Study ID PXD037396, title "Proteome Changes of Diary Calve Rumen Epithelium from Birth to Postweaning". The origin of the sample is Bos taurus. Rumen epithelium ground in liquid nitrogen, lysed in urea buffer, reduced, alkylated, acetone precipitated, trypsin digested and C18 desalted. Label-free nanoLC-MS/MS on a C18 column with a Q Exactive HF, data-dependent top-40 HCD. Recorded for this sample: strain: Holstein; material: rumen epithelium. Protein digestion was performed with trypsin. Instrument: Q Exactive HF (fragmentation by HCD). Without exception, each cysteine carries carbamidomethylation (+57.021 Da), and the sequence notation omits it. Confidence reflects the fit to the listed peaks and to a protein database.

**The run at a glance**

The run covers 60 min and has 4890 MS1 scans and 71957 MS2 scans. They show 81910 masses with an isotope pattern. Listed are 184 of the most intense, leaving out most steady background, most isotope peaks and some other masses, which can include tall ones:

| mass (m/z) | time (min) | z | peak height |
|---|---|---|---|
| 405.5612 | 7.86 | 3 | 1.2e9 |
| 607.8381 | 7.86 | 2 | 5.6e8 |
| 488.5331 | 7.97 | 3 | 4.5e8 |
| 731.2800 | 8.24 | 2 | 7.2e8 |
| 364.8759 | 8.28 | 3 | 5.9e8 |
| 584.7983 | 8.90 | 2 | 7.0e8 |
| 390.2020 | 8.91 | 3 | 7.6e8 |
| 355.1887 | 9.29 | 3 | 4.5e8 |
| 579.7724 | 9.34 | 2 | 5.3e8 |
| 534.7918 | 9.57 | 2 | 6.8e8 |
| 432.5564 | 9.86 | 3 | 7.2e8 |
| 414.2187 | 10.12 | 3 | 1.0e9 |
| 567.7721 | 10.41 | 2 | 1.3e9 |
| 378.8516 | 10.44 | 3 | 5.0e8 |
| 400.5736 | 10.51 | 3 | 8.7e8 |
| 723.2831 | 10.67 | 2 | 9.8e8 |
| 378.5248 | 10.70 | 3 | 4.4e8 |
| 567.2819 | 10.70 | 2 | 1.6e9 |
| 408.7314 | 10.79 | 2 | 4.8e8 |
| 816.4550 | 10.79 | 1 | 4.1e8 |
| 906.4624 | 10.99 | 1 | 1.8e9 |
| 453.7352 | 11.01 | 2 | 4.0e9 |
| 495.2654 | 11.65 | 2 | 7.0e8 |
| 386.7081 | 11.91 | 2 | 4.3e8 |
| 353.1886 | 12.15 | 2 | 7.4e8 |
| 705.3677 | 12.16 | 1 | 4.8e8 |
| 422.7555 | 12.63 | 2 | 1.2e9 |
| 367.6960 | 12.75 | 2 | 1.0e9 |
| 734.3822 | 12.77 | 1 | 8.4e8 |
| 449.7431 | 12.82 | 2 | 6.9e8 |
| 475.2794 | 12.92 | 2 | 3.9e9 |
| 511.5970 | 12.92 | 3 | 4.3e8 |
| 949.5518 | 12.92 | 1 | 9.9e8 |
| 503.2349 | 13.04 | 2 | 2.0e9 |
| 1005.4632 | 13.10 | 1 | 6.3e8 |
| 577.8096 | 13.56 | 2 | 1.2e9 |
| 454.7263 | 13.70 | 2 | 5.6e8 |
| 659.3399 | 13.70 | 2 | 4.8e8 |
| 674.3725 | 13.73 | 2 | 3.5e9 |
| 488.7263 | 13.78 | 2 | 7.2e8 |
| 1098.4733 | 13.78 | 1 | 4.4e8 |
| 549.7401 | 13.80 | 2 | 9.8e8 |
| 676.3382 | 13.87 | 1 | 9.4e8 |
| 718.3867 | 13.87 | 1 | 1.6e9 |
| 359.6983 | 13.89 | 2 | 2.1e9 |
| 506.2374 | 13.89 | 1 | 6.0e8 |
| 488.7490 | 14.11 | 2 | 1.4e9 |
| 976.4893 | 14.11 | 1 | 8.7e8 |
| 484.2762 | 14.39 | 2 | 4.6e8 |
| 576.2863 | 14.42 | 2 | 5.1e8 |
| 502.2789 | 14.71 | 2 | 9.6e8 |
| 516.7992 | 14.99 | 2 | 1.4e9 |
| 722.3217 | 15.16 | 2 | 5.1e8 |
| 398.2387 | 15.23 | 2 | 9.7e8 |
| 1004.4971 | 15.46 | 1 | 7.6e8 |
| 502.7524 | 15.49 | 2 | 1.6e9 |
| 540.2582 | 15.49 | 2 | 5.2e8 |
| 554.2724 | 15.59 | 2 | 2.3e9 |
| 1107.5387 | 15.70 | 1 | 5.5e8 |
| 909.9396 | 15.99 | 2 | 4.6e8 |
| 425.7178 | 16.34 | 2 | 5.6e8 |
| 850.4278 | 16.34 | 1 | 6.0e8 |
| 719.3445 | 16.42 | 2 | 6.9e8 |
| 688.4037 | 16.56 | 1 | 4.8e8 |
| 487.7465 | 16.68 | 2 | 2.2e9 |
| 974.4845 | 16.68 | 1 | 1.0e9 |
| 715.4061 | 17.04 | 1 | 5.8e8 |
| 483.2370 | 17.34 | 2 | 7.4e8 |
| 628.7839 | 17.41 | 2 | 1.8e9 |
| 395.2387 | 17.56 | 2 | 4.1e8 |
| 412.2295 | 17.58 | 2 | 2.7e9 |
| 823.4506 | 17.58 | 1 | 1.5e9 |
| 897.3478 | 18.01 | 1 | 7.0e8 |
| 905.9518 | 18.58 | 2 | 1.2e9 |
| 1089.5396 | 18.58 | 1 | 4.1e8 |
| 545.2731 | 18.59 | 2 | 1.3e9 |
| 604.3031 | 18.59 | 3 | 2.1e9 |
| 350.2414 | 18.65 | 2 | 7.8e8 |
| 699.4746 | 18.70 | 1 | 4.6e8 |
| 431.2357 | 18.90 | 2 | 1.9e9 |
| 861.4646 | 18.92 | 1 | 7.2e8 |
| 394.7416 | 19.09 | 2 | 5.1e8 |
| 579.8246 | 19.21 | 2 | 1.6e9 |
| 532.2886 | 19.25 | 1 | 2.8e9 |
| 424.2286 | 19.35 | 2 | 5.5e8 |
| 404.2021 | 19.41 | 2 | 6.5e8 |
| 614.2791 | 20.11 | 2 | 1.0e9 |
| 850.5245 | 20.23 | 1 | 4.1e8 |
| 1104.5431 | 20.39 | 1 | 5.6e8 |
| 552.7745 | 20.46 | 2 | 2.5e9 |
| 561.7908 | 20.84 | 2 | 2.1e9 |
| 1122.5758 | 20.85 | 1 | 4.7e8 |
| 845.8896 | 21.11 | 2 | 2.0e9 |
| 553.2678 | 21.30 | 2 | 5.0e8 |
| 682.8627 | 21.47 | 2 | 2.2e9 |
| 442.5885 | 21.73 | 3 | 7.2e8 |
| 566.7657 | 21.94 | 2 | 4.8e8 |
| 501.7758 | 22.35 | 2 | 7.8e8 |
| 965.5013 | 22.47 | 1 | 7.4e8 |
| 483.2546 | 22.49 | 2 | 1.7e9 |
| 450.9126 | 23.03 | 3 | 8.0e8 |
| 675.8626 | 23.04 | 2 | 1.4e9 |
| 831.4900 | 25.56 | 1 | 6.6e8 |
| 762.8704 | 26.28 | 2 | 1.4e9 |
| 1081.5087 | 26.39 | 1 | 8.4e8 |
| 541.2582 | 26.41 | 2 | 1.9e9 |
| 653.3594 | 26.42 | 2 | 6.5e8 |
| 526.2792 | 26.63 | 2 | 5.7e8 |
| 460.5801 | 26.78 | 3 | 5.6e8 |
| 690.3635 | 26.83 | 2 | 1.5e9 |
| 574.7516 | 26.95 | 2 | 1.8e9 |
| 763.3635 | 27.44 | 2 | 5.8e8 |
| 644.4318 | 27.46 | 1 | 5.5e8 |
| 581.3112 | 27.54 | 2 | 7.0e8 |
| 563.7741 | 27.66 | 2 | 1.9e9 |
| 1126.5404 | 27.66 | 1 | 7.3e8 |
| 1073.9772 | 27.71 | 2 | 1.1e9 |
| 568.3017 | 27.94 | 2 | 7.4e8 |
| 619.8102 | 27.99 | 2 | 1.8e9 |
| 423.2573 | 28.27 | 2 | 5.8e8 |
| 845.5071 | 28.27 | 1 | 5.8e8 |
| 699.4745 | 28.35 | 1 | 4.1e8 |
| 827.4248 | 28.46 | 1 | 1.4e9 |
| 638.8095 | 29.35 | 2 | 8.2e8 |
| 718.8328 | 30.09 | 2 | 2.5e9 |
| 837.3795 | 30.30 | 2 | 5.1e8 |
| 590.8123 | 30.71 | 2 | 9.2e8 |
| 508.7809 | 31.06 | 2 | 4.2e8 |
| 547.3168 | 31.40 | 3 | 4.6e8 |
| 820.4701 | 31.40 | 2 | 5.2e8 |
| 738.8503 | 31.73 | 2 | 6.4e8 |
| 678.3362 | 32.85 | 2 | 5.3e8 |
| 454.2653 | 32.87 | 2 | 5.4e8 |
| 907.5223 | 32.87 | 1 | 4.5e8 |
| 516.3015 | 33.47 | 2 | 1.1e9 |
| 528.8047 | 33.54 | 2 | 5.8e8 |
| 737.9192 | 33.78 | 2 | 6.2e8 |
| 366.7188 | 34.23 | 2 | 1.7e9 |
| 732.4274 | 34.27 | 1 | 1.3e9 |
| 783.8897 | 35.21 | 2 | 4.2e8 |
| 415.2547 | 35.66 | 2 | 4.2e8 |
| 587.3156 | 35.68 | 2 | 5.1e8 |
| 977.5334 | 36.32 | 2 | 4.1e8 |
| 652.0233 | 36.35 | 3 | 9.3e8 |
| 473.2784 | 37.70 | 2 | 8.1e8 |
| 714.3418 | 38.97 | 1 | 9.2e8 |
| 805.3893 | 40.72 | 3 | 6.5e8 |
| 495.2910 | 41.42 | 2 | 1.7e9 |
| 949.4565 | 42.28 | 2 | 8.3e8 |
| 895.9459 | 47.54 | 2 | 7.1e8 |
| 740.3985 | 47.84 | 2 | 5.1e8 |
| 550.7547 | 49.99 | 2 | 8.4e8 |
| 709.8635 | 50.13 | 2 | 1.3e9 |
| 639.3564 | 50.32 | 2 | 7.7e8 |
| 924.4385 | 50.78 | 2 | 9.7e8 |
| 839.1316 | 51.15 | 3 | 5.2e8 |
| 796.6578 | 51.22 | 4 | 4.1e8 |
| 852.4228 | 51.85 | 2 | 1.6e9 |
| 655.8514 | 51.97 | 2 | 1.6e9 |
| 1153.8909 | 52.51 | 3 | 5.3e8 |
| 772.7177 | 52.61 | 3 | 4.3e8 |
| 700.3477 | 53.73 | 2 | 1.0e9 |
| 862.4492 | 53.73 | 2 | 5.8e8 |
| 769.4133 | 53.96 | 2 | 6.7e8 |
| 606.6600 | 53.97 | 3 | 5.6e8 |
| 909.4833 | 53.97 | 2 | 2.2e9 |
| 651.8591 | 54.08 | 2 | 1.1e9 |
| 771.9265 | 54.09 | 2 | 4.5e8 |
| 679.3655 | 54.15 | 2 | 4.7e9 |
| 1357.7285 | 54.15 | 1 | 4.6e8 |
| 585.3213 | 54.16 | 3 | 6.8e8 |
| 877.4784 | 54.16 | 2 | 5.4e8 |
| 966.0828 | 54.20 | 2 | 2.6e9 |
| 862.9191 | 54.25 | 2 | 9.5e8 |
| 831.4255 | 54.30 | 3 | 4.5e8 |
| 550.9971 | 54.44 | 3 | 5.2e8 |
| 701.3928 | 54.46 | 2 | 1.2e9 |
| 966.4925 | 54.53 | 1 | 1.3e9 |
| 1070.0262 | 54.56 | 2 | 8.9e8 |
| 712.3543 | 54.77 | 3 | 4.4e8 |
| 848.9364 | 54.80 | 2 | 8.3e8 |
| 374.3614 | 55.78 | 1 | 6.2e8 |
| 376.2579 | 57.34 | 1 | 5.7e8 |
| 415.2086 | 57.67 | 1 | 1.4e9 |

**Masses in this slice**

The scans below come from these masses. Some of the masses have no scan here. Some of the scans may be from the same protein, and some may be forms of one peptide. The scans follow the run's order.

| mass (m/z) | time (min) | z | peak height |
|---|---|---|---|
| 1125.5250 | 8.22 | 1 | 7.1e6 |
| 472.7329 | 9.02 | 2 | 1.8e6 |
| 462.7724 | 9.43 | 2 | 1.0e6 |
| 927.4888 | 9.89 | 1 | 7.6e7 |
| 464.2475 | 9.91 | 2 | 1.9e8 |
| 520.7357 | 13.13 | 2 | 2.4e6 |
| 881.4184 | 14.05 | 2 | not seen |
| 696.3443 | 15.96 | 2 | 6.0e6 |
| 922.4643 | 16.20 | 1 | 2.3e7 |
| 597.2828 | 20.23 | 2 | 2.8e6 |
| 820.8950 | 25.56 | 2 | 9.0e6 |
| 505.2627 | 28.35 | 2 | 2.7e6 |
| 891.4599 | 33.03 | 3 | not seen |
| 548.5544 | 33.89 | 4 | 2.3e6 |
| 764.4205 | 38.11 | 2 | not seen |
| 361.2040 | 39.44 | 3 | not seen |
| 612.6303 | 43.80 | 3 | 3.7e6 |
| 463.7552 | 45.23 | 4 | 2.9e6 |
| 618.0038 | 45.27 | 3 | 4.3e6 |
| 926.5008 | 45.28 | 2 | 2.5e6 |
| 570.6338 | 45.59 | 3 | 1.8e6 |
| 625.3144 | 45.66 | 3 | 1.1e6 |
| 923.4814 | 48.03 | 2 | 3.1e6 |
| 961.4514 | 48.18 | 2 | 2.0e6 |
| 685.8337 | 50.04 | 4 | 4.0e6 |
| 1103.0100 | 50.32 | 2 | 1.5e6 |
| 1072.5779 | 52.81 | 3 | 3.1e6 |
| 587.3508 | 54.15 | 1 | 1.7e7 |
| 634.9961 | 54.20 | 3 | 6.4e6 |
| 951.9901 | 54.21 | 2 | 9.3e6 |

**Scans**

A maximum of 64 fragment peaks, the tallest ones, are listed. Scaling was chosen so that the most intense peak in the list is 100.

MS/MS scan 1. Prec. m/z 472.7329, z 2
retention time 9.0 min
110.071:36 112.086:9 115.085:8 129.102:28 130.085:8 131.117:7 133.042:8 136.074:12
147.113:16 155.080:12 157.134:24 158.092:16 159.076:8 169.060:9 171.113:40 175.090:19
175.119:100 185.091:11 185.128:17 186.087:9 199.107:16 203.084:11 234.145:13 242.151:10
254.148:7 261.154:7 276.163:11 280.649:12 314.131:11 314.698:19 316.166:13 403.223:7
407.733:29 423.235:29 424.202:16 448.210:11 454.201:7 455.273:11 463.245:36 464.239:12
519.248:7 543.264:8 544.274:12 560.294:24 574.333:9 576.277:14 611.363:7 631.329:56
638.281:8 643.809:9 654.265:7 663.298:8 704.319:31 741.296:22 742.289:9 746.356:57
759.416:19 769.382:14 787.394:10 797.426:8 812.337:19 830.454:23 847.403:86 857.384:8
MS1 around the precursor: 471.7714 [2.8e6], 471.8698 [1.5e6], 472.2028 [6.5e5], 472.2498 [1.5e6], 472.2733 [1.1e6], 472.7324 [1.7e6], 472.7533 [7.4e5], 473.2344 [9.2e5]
Marked peaks: 175.119 = y1, 276.163 = y2, 423.235 = y3, 560.294 = y4, 280.649 = y4^2+, 631.329 = y5, 316.166 = y5^2+, 746.356 = y6, 847.403 = y7, 424.202 = y7^2+, 199.107 = b2, 314.131 = b3, 158.092 = y1-17, 543.264 = y4-17, 171.113 = a2, 110.071 = imm(H), 112.086 = imm(R-17)
Candidate peptides:
- PTDAHFTR: 99%

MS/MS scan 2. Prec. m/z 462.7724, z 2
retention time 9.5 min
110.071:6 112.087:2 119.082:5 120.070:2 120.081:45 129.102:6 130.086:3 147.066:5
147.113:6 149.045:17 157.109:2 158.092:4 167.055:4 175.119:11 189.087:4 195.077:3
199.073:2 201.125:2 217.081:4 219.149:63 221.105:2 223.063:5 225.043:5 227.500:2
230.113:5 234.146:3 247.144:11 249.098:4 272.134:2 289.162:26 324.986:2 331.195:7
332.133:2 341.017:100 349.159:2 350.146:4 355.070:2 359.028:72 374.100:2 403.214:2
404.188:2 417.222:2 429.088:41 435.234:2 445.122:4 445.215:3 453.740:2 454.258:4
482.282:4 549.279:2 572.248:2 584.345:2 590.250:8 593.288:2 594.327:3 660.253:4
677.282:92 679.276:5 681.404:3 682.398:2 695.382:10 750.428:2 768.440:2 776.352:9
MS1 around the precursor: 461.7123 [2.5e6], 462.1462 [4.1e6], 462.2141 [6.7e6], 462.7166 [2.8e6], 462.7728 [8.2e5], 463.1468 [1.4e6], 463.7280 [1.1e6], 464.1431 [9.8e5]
Marked peaks: 175.119 = y1, 584.345 = y6, 681.404 = y7, 768.440 = y8, 750.428 = b8, 157.109 = y1-18, 158.092 = y1-17, 549.279 = b6-17, 331.195 = b7-18^2+, 454.258 = p-17^2+, 112.087 = imm(R-17)
Candidate peptides:
- RSPGPALAR: 90%
Probable co-eluting peptide: FVSEGDGGR (2+), giving 247.144 = b2, 289.162 = y3, 404.188 = y4, 590.250 = y6, 677.282 = y7, 776.352 = y8

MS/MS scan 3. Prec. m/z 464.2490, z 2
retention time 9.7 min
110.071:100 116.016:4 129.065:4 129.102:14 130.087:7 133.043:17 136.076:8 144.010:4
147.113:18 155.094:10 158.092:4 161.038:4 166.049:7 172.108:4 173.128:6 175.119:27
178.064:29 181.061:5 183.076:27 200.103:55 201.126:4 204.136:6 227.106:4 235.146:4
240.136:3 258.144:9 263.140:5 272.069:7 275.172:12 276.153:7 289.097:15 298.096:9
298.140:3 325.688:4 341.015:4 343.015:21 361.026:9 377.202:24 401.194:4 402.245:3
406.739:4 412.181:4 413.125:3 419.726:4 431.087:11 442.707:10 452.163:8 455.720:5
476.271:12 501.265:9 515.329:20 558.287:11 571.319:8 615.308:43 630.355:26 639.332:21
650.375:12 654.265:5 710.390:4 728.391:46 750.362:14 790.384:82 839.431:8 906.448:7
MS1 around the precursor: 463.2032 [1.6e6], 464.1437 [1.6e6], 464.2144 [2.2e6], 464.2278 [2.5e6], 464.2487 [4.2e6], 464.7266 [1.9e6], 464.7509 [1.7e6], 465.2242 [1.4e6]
Marked peaks: 147.113 = y1, 204.136 = y2, 275.172 = y3, 501.265 = y5, 558.287 = y6, 615.308 = y7, 728.391 = y8, 200.103 = b2, 129.102 = y1-18, 130.087 = y1-17, 258.144 = y3-17, 710.390 = y8-18, 839.431 = y9-17, 419.726 = y9-18^2+, 183.076 = b2-17, 172.108 = a2, 298.140 = internal PEA
Candidate peptides:
- AQLGGPEAGK: 99%

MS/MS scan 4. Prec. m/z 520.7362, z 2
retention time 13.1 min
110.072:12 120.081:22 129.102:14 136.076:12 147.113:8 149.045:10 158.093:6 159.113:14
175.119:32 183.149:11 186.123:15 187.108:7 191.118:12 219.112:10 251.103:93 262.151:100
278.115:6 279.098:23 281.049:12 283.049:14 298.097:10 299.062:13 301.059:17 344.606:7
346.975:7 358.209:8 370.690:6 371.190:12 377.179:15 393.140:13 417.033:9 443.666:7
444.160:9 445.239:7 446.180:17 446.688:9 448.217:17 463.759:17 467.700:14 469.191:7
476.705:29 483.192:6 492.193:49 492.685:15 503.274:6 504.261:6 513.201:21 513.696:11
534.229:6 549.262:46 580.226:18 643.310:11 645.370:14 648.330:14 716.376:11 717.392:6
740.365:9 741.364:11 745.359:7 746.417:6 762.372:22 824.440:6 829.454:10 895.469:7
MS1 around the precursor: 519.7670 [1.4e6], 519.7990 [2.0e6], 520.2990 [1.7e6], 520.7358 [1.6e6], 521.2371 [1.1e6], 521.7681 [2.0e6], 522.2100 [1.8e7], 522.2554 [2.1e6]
Marked peaks: 175.119 = y1, 262.151 = y2, 377.179 = y3, 448.217 = y4, 549.262 = y5, 648.330 = y6, 762.372 = y7, 279.098 = b2, 393.140 = b3, 158.093 = y1-17, 251.103 = a2, 136.076 = imm(Y)
Candidate peptides:
- DYNVTAN[+0.9840]SR: 99%

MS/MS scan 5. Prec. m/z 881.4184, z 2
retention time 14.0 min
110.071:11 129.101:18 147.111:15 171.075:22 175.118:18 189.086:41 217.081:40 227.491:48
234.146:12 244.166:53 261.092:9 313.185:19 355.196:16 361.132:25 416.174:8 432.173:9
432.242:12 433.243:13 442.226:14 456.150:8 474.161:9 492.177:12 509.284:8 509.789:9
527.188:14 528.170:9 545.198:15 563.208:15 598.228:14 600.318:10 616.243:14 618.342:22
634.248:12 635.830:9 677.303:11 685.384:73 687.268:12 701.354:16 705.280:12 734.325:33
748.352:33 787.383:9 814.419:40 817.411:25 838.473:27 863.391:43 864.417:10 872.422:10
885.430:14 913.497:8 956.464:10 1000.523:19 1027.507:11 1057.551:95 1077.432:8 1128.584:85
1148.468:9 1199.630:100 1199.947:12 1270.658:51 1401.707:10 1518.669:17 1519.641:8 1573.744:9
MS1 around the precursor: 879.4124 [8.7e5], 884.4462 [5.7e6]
Marked peaks: 147.111 = y1, 244.166 = y2, 685.384 = y6, 814.419 = y7, 913.497 = y8, 1000.523 = y9, 1057.551 = y10, 1128.584 = y11, 1199.630 = y12, 600.318 = y12^2+, 1270.658 = y13, 635.830 = y13^2+, 1401.707 = y14, 701.354 = y14^2+, 1573.744 = y16, 787.383 = y16^2+, 189.086 = b2, 361.132 = b4, 492.177 = b5, 563.208 = b6, 634.248 = b7, 705.280 = b8, 1077.432 = b12, 1518.669 = b16, 129.101 = y1-18, 355.196 = y3-18, 171.075 = b2-18, 474.161 = b5-18, 545.198 = b6-18, 616.243 = b7-18, 687.268 = b8-18, 872.422 = p-18^2+, 313.185 = internal PSK, 442.226 = internal EPSK
Candidate peptides:
- STGDMAAAGSVEPSKEPK: 99%

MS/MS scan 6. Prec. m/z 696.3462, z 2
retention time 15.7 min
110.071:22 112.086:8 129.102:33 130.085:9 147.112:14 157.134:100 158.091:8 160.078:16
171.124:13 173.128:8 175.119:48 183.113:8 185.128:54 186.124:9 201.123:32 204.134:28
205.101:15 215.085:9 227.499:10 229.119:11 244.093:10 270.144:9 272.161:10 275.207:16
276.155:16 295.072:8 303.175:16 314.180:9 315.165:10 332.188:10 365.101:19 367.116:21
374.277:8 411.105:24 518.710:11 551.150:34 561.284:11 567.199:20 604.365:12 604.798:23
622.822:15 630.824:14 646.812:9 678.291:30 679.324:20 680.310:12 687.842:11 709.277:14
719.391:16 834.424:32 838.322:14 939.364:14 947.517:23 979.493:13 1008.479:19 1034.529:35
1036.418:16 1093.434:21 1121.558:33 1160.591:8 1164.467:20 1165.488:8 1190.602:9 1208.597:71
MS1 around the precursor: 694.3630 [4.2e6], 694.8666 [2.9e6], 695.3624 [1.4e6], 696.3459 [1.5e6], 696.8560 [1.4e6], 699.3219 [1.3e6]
Marked peaks: 147.112 = y1, 204.134 = y2, 332.188 = y3, 630.824 = y11^2+, 129.102 = y1-18, 130.085 = y1-17, 186.124 = y2-18, 314.180 = y3-18, 315.165 = y3-17, 215.085 = b2-18, 205.101 = a2, 687.842 = p-17^2+
Candidate peptides:
- MTEDNKDLLQGK: 80%

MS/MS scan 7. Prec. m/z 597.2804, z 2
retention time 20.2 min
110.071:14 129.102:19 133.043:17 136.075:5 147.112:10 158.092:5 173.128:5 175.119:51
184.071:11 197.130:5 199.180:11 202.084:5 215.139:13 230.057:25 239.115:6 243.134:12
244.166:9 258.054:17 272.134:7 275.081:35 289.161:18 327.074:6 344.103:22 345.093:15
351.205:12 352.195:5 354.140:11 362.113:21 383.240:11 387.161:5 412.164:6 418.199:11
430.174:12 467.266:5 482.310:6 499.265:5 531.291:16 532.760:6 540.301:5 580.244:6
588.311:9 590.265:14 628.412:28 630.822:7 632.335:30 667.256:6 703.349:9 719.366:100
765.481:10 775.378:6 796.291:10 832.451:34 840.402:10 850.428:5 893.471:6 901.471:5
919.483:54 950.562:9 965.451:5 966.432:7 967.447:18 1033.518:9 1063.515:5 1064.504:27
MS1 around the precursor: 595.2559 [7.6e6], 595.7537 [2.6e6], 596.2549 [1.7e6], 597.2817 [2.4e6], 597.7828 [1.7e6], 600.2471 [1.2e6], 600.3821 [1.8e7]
Marked peaks: 175.119 = y1, 289.161 = y2, 418.199 = y3, 531.291 = y4, 632.335 = y5, 719.366 = y6, 832.451 = y7, 919.483 = y8, 1033.518 = y9, 275.081 = b2, 362.113 = b3, 158.092 = y1-17, 272.134 = y2-17, 901.471 = y8-18, 258.054 = b2-17, 344.103 = b3-18, 133.043 = a1, 197.130 = internal TL-18, 215.139 = internal TL, 243.134 = internal LE
Candidate peptides:
- CNSLSTLENR: 99%

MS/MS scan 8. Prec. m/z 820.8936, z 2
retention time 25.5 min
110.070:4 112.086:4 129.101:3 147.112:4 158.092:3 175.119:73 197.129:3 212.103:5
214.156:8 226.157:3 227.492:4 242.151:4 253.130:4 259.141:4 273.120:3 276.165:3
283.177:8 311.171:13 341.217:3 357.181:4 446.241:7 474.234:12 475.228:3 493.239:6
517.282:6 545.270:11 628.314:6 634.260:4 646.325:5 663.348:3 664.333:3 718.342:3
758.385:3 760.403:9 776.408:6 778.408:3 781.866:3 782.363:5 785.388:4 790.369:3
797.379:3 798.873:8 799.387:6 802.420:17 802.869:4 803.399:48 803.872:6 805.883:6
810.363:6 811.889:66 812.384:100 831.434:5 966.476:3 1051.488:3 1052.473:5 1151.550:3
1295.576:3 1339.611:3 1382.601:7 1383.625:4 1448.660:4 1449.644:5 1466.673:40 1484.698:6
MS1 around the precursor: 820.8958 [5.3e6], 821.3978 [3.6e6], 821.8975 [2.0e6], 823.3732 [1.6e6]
Marked peaks: nothing assigned
Candidate peptides: none found

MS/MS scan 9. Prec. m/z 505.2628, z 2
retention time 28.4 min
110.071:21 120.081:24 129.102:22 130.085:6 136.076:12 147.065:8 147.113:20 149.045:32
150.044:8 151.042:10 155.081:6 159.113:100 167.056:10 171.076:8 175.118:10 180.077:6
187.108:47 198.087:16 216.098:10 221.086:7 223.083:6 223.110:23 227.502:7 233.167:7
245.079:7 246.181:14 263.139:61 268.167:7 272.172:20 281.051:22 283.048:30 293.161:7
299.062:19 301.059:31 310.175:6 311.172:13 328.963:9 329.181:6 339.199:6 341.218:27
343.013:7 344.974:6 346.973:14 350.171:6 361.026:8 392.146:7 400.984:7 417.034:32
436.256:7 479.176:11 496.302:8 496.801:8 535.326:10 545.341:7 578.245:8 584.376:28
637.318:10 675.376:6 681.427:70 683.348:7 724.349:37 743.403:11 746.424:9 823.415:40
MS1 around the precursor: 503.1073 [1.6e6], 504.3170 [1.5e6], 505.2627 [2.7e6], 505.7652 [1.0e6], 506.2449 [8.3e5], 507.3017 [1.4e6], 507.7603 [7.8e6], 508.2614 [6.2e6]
Marked peaks: 147.113 = y1, 246.181 = y2, 637.318 = y5, 724.349 = y6, 823.415 = y7, 187.108 = b2, 129.102 = y1-18, 130.085 = y1-17, 268.167 = b3-18, 159.113 = a2, 392.146 = internal FDE, 479.176 = internal SFDE, 120.081 = imm(F)
Candidate peptides:
- SVVSFDEVK: 99%

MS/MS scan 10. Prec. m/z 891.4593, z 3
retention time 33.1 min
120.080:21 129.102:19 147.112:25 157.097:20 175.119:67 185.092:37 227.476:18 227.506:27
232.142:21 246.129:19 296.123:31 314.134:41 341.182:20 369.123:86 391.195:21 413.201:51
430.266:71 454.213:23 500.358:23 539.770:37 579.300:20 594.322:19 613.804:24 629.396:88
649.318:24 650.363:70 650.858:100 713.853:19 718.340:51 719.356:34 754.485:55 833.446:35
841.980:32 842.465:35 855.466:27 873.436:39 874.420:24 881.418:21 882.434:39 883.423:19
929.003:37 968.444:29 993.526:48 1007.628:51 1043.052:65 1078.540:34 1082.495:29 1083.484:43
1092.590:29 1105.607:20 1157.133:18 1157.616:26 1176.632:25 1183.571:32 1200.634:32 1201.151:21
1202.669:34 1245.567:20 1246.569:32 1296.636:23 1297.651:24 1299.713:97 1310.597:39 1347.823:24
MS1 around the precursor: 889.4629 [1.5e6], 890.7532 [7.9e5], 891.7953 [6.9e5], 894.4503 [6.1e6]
Marked peaks: 147.112 = y1, 430.266 = y4, 754.485 = y7, 1007.628 = y10, 1347.823 = y13, 855.466 = y16^2+, 929.003 = y17^2+, 993.526 = y18^2+, 1043.052 = y19^2+, 1092.590 = y20^2+, 1157.133 = y21^2+, 1200.634 = y22^2+, 881.418 = b16^2+, 129.102 = y1-18, 296.123 = internal PSE-18, 314.134 = internal PSE, 341.182 = internal PDK, 594.322 = internal PDKPGV, 120.080 = imm(F)
Candidate peptides:
- SSPSEVVEFTTCPDKPGVPVKPSVK as its M+1 isotope: 99%

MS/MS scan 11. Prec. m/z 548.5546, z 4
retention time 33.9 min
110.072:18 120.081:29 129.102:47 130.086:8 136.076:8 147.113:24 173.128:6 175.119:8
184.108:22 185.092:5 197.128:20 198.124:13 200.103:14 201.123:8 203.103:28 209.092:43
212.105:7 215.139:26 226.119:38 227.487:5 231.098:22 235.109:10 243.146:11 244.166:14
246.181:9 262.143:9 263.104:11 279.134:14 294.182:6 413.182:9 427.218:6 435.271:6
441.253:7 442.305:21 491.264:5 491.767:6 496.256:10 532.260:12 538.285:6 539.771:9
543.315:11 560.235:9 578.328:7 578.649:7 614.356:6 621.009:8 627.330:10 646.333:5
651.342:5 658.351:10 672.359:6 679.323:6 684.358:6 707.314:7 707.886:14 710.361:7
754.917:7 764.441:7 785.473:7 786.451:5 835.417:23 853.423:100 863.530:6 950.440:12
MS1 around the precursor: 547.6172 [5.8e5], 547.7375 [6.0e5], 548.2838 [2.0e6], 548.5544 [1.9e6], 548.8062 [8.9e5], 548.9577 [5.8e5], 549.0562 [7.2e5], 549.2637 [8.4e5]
Marked peaks: 147.113 = y1, 246.181 = y2, 173.128 = y3^2+, 442.305 = y4, 614.356 = y11^2+, 754.917 = y14^2+, 129.102 = y1-18, 130.086 = y1-17, 627.330 = b12-18^2+, 684.358 = b13-17^2+, 215.139 = a2, 110.072 = imm(H)
Candidate peptides:
- ELAQQIGSHHIGLHIDPVVK: 90%
Probable co-eluting peptide: FDYEGLEPK (2+), giving 244.166 = y2, 263.104 = b2, 543.315 = y5, 672.359 = y6, 835.417 = y7, 950.440 = y8

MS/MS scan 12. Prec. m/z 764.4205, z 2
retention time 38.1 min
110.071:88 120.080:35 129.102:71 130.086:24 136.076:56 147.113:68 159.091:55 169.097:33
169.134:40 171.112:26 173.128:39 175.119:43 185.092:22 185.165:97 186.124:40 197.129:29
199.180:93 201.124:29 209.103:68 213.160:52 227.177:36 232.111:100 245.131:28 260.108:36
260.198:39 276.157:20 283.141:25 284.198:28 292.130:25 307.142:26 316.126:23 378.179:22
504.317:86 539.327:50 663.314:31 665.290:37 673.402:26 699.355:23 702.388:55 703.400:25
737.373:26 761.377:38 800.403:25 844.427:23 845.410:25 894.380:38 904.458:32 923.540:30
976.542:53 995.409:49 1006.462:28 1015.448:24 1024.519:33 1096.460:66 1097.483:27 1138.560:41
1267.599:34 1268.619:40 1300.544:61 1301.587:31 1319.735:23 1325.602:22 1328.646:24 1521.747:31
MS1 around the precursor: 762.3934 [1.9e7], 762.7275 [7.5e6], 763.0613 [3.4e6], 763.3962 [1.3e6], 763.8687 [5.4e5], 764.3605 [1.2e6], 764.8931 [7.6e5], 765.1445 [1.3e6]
Marked peaks: 147.113 = y1, 260.198 = y2, 504.317 = y4, 976.542 = y8, 1319.735 = y11, 209.103 = b2, 1024.519 = b9, 129.102 = y1-18, 130.086 = y1-17, 110.071 = imm(H), 120.080 = imm(F)
Candidate peptides:
- HANTKPFEVPFLK: 90%

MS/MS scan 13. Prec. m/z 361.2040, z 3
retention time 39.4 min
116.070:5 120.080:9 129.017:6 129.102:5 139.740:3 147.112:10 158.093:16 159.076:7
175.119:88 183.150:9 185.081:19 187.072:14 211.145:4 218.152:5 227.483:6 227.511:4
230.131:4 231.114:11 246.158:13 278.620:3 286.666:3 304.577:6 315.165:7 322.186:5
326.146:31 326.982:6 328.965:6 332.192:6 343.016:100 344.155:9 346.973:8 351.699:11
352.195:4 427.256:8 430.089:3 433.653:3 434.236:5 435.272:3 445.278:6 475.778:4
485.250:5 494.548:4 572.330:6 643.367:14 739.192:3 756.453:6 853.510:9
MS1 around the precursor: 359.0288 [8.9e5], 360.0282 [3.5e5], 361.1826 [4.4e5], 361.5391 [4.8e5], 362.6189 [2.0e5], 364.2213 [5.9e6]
Marked peaks: 175.119 = y1, 322.186 = y2, 435.272 = y3, 572.330 = y4, 286.666 = y4^2+, 643.367 = y5, 756.453 = y6, 853.510 = y7, 427.256 = y7^2+, 475.778 = y8^2+, 158.093 = y1-17, 315.165 = b6-18^2+, 120.080 = imm(F)
Candidate peptides:
- MPPLAHIFR: 99%

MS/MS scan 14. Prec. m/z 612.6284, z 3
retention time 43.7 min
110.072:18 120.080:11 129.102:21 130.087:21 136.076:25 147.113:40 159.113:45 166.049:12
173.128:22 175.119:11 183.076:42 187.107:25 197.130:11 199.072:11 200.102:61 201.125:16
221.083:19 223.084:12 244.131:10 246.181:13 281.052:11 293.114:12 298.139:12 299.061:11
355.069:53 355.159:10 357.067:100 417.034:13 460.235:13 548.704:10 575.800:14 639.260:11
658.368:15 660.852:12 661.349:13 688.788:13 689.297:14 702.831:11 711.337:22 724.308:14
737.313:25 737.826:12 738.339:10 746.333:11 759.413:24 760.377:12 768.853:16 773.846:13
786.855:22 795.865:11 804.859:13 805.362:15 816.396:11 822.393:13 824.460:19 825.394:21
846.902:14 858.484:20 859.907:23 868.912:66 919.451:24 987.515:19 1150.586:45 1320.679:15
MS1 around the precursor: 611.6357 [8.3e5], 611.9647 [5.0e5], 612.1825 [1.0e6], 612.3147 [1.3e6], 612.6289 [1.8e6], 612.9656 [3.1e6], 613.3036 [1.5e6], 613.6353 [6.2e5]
Marked peaks: 147.113 = y1, 246.181 = y2, 711.337 = y12^2+, 768.853 = y13^2+, 825.394 = y14^2+, 868.912 = y15^2+, 187.107 = b2, 688.788 = b12^2+, 795.865 = b14^2+, 129.102 = y1-18, 130.087 = y1-17, 738.339 = y6-18, 702.831 = y12-17^2+, 816.396 = y14-18^2+, 859.907 = y15-18^2+, 786.855 = b14-18^2+, 159.113 = a2, 110.072 = imm(H), 120.080 = imm(F)
Candidate peptides:
- VSLDVNHFAPEELTVK, carrying a calcium ion in place of two protons (+37.947 Da) at an undetermined site: 40%

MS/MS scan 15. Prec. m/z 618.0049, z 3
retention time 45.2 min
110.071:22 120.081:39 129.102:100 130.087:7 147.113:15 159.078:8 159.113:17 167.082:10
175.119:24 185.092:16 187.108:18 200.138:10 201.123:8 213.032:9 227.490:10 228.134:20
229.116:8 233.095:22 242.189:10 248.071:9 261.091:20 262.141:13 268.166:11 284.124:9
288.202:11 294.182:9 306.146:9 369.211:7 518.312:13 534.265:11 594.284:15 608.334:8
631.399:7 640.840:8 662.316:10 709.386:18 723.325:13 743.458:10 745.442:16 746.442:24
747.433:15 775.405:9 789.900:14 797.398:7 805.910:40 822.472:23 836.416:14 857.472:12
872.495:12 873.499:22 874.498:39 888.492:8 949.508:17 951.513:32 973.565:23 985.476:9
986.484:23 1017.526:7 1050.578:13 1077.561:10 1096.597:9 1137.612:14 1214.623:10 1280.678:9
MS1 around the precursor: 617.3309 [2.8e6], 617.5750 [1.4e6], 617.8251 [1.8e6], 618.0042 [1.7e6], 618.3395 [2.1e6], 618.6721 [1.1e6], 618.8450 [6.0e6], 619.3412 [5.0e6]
Marked peaks: 147.113 = y1, 262.141 = y2, 594.284 = y5, 723.325 = y6, 836.416 = y7, 949.508 = y8, 1077.561 = y9, 1214.623 = y10, 805.910 = y14^2+, 242.189 = b2, 129.102 = y1-18, 130.087 = y1-17, 797.398 = y14-17^2+, 284.124 = internal PEG, 534.265 = internal PEGLH, 110.071 = imm(H), 120.081 = imm(F)
Candidate peptides:
- LKPEGLHQLLEGFQDK: 99%
Probable co-eluting peptide: EMVQNLMVLR (2+), giving 175.119 = y1, 261.091 = b2, 288.202 = y2, 518.312 = y4, 631.399 = y5, 745.442 = y6, 873.499 = y7

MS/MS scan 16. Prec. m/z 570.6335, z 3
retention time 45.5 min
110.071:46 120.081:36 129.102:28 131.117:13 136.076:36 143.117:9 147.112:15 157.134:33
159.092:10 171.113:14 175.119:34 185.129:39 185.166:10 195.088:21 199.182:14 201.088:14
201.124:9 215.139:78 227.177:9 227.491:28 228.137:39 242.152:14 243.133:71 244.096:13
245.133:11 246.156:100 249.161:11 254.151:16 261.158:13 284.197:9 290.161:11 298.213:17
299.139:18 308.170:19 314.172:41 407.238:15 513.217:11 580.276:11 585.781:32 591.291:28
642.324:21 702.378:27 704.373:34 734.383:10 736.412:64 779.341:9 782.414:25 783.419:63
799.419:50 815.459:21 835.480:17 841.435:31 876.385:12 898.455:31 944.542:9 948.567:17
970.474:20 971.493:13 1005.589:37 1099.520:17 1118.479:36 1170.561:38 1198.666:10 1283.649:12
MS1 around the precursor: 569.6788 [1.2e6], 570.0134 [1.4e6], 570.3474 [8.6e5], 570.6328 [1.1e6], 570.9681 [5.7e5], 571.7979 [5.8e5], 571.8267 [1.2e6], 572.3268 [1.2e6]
Marked peaks: 175.119 = y1, 246.156 = y2, 591.291 = y5, 704.373 = y6, 841.435 = y7, 970.474 = y8, 1099.520 = y9, 1170.561 = y10, 585.781 = y10^2+, 1283.649 = y11, 642.324 = y11^2+, 734.383 = y13^2+, 243.133 = b2, 314.172 = b3, 215.139 = a2, 298.213 = internal ALI, 110.071 = imm(H)
Candidate peptides:
- LEALIAEEHLMVDAR: 99%

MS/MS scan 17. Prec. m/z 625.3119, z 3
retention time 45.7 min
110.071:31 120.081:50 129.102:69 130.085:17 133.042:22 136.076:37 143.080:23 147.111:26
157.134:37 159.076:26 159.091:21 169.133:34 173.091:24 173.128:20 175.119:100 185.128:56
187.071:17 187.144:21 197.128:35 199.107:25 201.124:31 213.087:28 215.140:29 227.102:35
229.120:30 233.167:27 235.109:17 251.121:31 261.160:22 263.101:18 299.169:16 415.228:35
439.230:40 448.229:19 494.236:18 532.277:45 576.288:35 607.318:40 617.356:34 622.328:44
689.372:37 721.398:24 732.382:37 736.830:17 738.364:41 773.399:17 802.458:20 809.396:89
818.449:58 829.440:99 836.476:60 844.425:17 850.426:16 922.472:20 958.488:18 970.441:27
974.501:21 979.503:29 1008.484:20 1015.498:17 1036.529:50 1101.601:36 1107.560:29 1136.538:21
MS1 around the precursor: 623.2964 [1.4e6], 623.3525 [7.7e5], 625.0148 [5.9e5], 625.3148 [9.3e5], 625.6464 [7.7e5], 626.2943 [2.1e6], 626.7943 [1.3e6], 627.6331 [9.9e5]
Marked peaks: 175.119 = y1, 617.356 = y5, 732.382 = y6, 829.440 = y7, 415.228 = y7^2+, 958.488 = y8, 1015.498 = y9, 229.120 = b2, 201.124 = a2, 136.076 = imm(Y)
Candidate peptides:
- IDLPEYQGEPDEISIR: 90%

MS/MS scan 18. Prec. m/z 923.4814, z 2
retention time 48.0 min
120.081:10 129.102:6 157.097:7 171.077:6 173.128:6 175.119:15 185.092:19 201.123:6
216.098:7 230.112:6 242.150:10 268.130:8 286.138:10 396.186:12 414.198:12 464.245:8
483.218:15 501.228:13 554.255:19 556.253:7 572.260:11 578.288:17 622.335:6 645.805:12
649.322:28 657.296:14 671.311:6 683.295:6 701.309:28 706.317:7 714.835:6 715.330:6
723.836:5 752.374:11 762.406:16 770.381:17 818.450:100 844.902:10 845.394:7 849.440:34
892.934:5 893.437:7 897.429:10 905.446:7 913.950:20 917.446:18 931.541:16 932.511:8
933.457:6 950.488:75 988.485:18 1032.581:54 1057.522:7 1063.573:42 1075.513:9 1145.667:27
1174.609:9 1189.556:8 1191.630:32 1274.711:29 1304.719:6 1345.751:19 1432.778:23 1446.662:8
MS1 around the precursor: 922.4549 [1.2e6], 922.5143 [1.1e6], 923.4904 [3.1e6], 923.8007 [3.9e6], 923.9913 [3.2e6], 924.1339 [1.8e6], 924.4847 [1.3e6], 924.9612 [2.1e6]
Marked peaks: 175.119 = y1, 622.335 = y5, 818.450 = y7, 931.541 = y8, 1032.581 = y9, 1145.667 = y10, 1274.711 = y11, 1345.751 = y12, 1432.778 = y13, 185.092 = b2, 286.138 = b3, 414.198 = b4, 501.228 = b5, 572.260 = b6, 701.309 = b7, 268.130 = b3-18, 396.186 = b4-18, 483.218 = b5-18, 554.255 = b6-18, 683.295 = b7-18, 897.429 = b9-18, 157.097 = a2, 173.128 = internal VT-28, 201.123 = internal VT, 216.098 = internal QS, 230.112 = internal TQ, 120.081 = imm(F)
Candidate peptides:
- [+26.0157]-SATQSAEITIPVTFQAR: 80%

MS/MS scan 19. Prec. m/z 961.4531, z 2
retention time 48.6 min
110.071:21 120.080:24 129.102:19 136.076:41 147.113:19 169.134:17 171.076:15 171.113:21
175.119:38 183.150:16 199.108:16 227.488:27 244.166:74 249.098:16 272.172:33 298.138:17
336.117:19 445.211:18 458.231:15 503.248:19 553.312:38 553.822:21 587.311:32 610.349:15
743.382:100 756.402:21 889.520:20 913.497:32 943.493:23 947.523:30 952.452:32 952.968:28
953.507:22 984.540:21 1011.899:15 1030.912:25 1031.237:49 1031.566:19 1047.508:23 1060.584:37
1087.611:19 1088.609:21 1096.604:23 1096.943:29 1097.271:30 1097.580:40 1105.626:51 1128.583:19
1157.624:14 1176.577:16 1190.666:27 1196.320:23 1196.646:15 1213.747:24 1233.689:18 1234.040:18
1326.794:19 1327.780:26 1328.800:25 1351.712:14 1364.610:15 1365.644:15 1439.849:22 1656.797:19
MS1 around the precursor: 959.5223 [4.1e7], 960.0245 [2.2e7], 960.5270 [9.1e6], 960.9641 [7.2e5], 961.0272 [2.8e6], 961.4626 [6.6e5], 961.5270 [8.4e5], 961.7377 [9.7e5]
Marked peaks: nothing assigned
Candidate peptides: no reliable match

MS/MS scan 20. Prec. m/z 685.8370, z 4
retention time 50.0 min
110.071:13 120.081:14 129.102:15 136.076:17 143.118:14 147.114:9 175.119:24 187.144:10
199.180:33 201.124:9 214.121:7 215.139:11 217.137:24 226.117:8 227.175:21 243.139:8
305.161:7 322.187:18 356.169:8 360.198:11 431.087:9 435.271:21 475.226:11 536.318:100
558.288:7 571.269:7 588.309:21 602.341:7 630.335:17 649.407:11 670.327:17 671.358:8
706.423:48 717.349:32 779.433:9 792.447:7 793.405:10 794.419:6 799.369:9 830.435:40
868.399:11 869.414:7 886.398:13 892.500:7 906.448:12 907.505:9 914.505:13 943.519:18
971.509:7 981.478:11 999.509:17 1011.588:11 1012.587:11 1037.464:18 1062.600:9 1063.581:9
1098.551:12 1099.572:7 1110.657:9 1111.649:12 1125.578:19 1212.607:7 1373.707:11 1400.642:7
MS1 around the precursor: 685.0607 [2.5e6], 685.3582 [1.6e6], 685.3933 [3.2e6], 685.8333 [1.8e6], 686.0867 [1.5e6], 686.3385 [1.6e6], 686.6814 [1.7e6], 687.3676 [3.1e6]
Marked peaks: 175.119 = y1, 322.187 = y2, 435.271 = y3, 536.318 = y4, 649.407 = y5, 706.423 = y6, 892.500 = y8, 1400.642 = y12, 356.169 = b3, 571.269 = b5, 670.327 = b6, 799.369 = b7, 886.398 = b8, 999.509 = b9, 1098.551 = b10, 1212.607 = b11, 305.161 = y2-17, 868.399 = b8-18, 981.478 = b9-18, 1037.464 = b19-18^2+, 187.144 = internal IT-28, 201.124 = internal SL, 214.121 = internal NV, 215.139 = internal IT, 110.071 = imm(H), 120.081 = imm(F), 136.076 = imm(Y)
Candidate peptides:
- FAHTNVESLVNKYDDDGEGITLFR: 99%

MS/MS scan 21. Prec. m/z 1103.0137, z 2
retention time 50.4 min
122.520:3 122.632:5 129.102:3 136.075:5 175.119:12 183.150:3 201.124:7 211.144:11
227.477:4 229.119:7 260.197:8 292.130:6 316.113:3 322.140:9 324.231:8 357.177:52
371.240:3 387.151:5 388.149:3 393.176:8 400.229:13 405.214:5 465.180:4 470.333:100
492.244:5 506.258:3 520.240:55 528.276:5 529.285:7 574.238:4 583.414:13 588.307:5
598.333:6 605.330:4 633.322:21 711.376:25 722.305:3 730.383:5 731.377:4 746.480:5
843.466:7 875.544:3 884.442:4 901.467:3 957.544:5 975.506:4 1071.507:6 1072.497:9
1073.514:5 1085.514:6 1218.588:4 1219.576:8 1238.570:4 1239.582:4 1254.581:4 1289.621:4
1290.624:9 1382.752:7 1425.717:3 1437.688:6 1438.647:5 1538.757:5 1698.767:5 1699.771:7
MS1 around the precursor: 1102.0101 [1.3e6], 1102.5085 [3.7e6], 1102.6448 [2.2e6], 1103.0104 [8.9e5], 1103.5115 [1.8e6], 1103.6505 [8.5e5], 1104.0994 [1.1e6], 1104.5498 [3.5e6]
Marked peaks: 175.119 = y1, 371.240 = y3, 711.376 = y6, 1071.507 = y10, 1289.621 = y12, 322.140 = b3, 393.176 = b4, 506.258 = b5, 136.075 = imm(Y), 1290.624 = y12 M+1
Candidate peptides:
- SAYALCTFAFSTGDPNEPVR as its M+2 isotope: 85%

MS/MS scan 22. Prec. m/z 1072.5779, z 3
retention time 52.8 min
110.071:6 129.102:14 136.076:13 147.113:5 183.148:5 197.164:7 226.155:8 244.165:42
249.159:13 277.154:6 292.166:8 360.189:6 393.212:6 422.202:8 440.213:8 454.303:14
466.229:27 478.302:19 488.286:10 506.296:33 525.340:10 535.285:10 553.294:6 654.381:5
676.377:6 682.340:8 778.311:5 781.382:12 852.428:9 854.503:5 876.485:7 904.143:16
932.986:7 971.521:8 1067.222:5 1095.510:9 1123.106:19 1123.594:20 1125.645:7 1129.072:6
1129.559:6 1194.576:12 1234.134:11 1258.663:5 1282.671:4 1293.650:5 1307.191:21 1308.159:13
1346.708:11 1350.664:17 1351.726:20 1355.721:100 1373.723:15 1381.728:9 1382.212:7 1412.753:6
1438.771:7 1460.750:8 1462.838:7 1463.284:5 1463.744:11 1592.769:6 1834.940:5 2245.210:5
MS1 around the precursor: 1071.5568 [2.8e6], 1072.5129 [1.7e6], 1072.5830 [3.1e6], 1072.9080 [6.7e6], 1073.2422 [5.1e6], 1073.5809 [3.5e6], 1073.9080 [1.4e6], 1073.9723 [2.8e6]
Marked peaks: nothing assigned
Candidate peptides: unidentified

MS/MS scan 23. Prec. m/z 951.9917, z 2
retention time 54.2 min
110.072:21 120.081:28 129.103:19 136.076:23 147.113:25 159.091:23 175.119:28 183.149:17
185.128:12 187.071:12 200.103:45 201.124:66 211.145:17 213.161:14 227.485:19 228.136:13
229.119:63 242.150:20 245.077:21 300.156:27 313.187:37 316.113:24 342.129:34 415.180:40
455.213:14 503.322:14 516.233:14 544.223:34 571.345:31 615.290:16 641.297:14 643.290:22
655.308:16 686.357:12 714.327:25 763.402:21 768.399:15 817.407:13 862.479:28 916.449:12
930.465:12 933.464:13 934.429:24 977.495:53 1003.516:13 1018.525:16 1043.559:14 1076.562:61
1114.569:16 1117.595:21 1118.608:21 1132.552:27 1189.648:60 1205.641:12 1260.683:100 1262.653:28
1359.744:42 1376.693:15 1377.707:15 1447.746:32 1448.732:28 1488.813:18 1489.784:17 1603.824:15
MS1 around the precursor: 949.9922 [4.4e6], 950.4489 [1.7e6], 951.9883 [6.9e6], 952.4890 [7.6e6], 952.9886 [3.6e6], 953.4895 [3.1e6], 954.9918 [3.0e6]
Marked peaks: 147.113 = y1, 503.322 = y4, 763.402 = y6, 862.479 = y7, 977.495 = y8, 1076.562 = y9, 1189.648 = y10, 1260.683 = y11, 1359.744 = y12, 1488.813 = y13, 1603.824 = y14, 229.119 = b2, 300.156 = b3, 415.180 = b4, 544.223 = b5, 643.290 = b6, 714.327 = b7, 129.103 = y1-18, 201.124 = a2, 185.128 = internal LA, 187.071 = internal AD, 213.161 = internal LV, 245.077 = internal DE, 316.113 = internal ADE
Candidate peptides:
- DLADEVALVDVMEDKLK: 99%

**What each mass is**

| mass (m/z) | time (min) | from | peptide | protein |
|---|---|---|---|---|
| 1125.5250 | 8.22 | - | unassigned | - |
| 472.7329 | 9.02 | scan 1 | PTDAHFTR | SAFB |
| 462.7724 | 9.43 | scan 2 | RSPGPALAR | FOXK1 |
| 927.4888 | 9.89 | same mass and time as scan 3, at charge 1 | AQLGGPEAGK | HSPB1 |
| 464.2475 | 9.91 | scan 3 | AQLGGPEAGK | HSPB1 |
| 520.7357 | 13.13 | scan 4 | DYNVTAN[+0.9840]SR | LDHA |
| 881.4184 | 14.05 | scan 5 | STGDMAAAGSVEPSKEPK | TJP2 |
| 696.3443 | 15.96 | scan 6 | MTEDNKDLLQGK (uncertain) | PDIA3, if the peptide is right |
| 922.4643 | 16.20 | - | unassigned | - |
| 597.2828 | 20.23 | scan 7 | CNSLSTLENR | LAMP2 |
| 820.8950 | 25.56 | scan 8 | unassigned | - |
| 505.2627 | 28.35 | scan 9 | SVVSFDEVK | SAFB |
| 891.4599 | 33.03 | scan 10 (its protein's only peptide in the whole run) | SSPSEVVEFTTCPDKPGVPVKPSVK as its M+1 isotope | FNDC3A (rests on one peptide) |
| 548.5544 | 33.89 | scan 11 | ELAQQIGSHHIGLHIDPVVK | NADSYN1 |
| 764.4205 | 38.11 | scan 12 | HANTKPFEVPFLK | NUDT5 |
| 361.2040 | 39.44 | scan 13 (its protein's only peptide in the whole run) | MPPLAHIFR | GDA (rests on one peptide) |
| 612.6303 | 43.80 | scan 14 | VSLDVNHFAPEELTVK and a calcium ion in place of two protons (+37.947 Da), position not fixed by the fragments (only a guess) | HSPB1, if the peptide is right |
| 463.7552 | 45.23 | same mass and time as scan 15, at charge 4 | LKPEGLHQLLEGFQDK | ITPA |
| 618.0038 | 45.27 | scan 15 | LKPEGLHQLLEGFQDK | ITPA |
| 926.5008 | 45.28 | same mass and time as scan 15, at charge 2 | LKPEGLHQLLEGFQDK | ITPA |
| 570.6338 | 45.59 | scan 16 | LEALIAEEHLMVDAR | NUDT5 |
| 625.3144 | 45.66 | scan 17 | IDLPEYQGEPDEISIR | ITPA |
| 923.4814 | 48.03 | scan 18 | [+26.0157]-SATQSAEITIPVTFQAR (uncertain) | HSPB1, if the peptide is right |
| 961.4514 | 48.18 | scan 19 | unassigned | - |
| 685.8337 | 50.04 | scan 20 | FAHTNVESLVNKYDDDGEGITLFR | PDIA3 |
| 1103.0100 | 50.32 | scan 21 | SAYALCTFAFSTGDPNEPVR as its M+2 isotope | ITPA |
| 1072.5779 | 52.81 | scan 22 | unassigned | - |
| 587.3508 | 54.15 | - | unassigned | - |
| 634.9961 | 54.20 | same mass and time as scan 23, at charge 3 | DLADEVALVDVMEDKLK | LDHA |
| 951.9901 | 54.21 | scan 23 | DLADEVALVDVMEDKLK | LDHA |

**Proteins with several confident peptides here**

- Scans 1 and 9: 2 peptides of Scaffold attachment factor B (SAFB, A0AAF6DM79). These scans cover residues 659-667 and 952-959 of its 961 residues.
- Scans 4 and 23: 2 peptides of L-lactate dehydrogenase A chain (LDHA, P19858). These scans cover residues 43-59 and 82-90 of its 332 residues.
- Scans 12 and 16: 2 peptides of Nudix hydrolase 5 (NUDT5, A0ABI0NQX7). These scans cover residues 181-195 and 205-217 of its 218 residues.
- Scans 15, 17 and 21: 3 peptides of Inosine triphosphate pyrophosphatase (ITPA, Q2KIC5). These scans cover residues 40-55 and 95-130 of its 208 residues.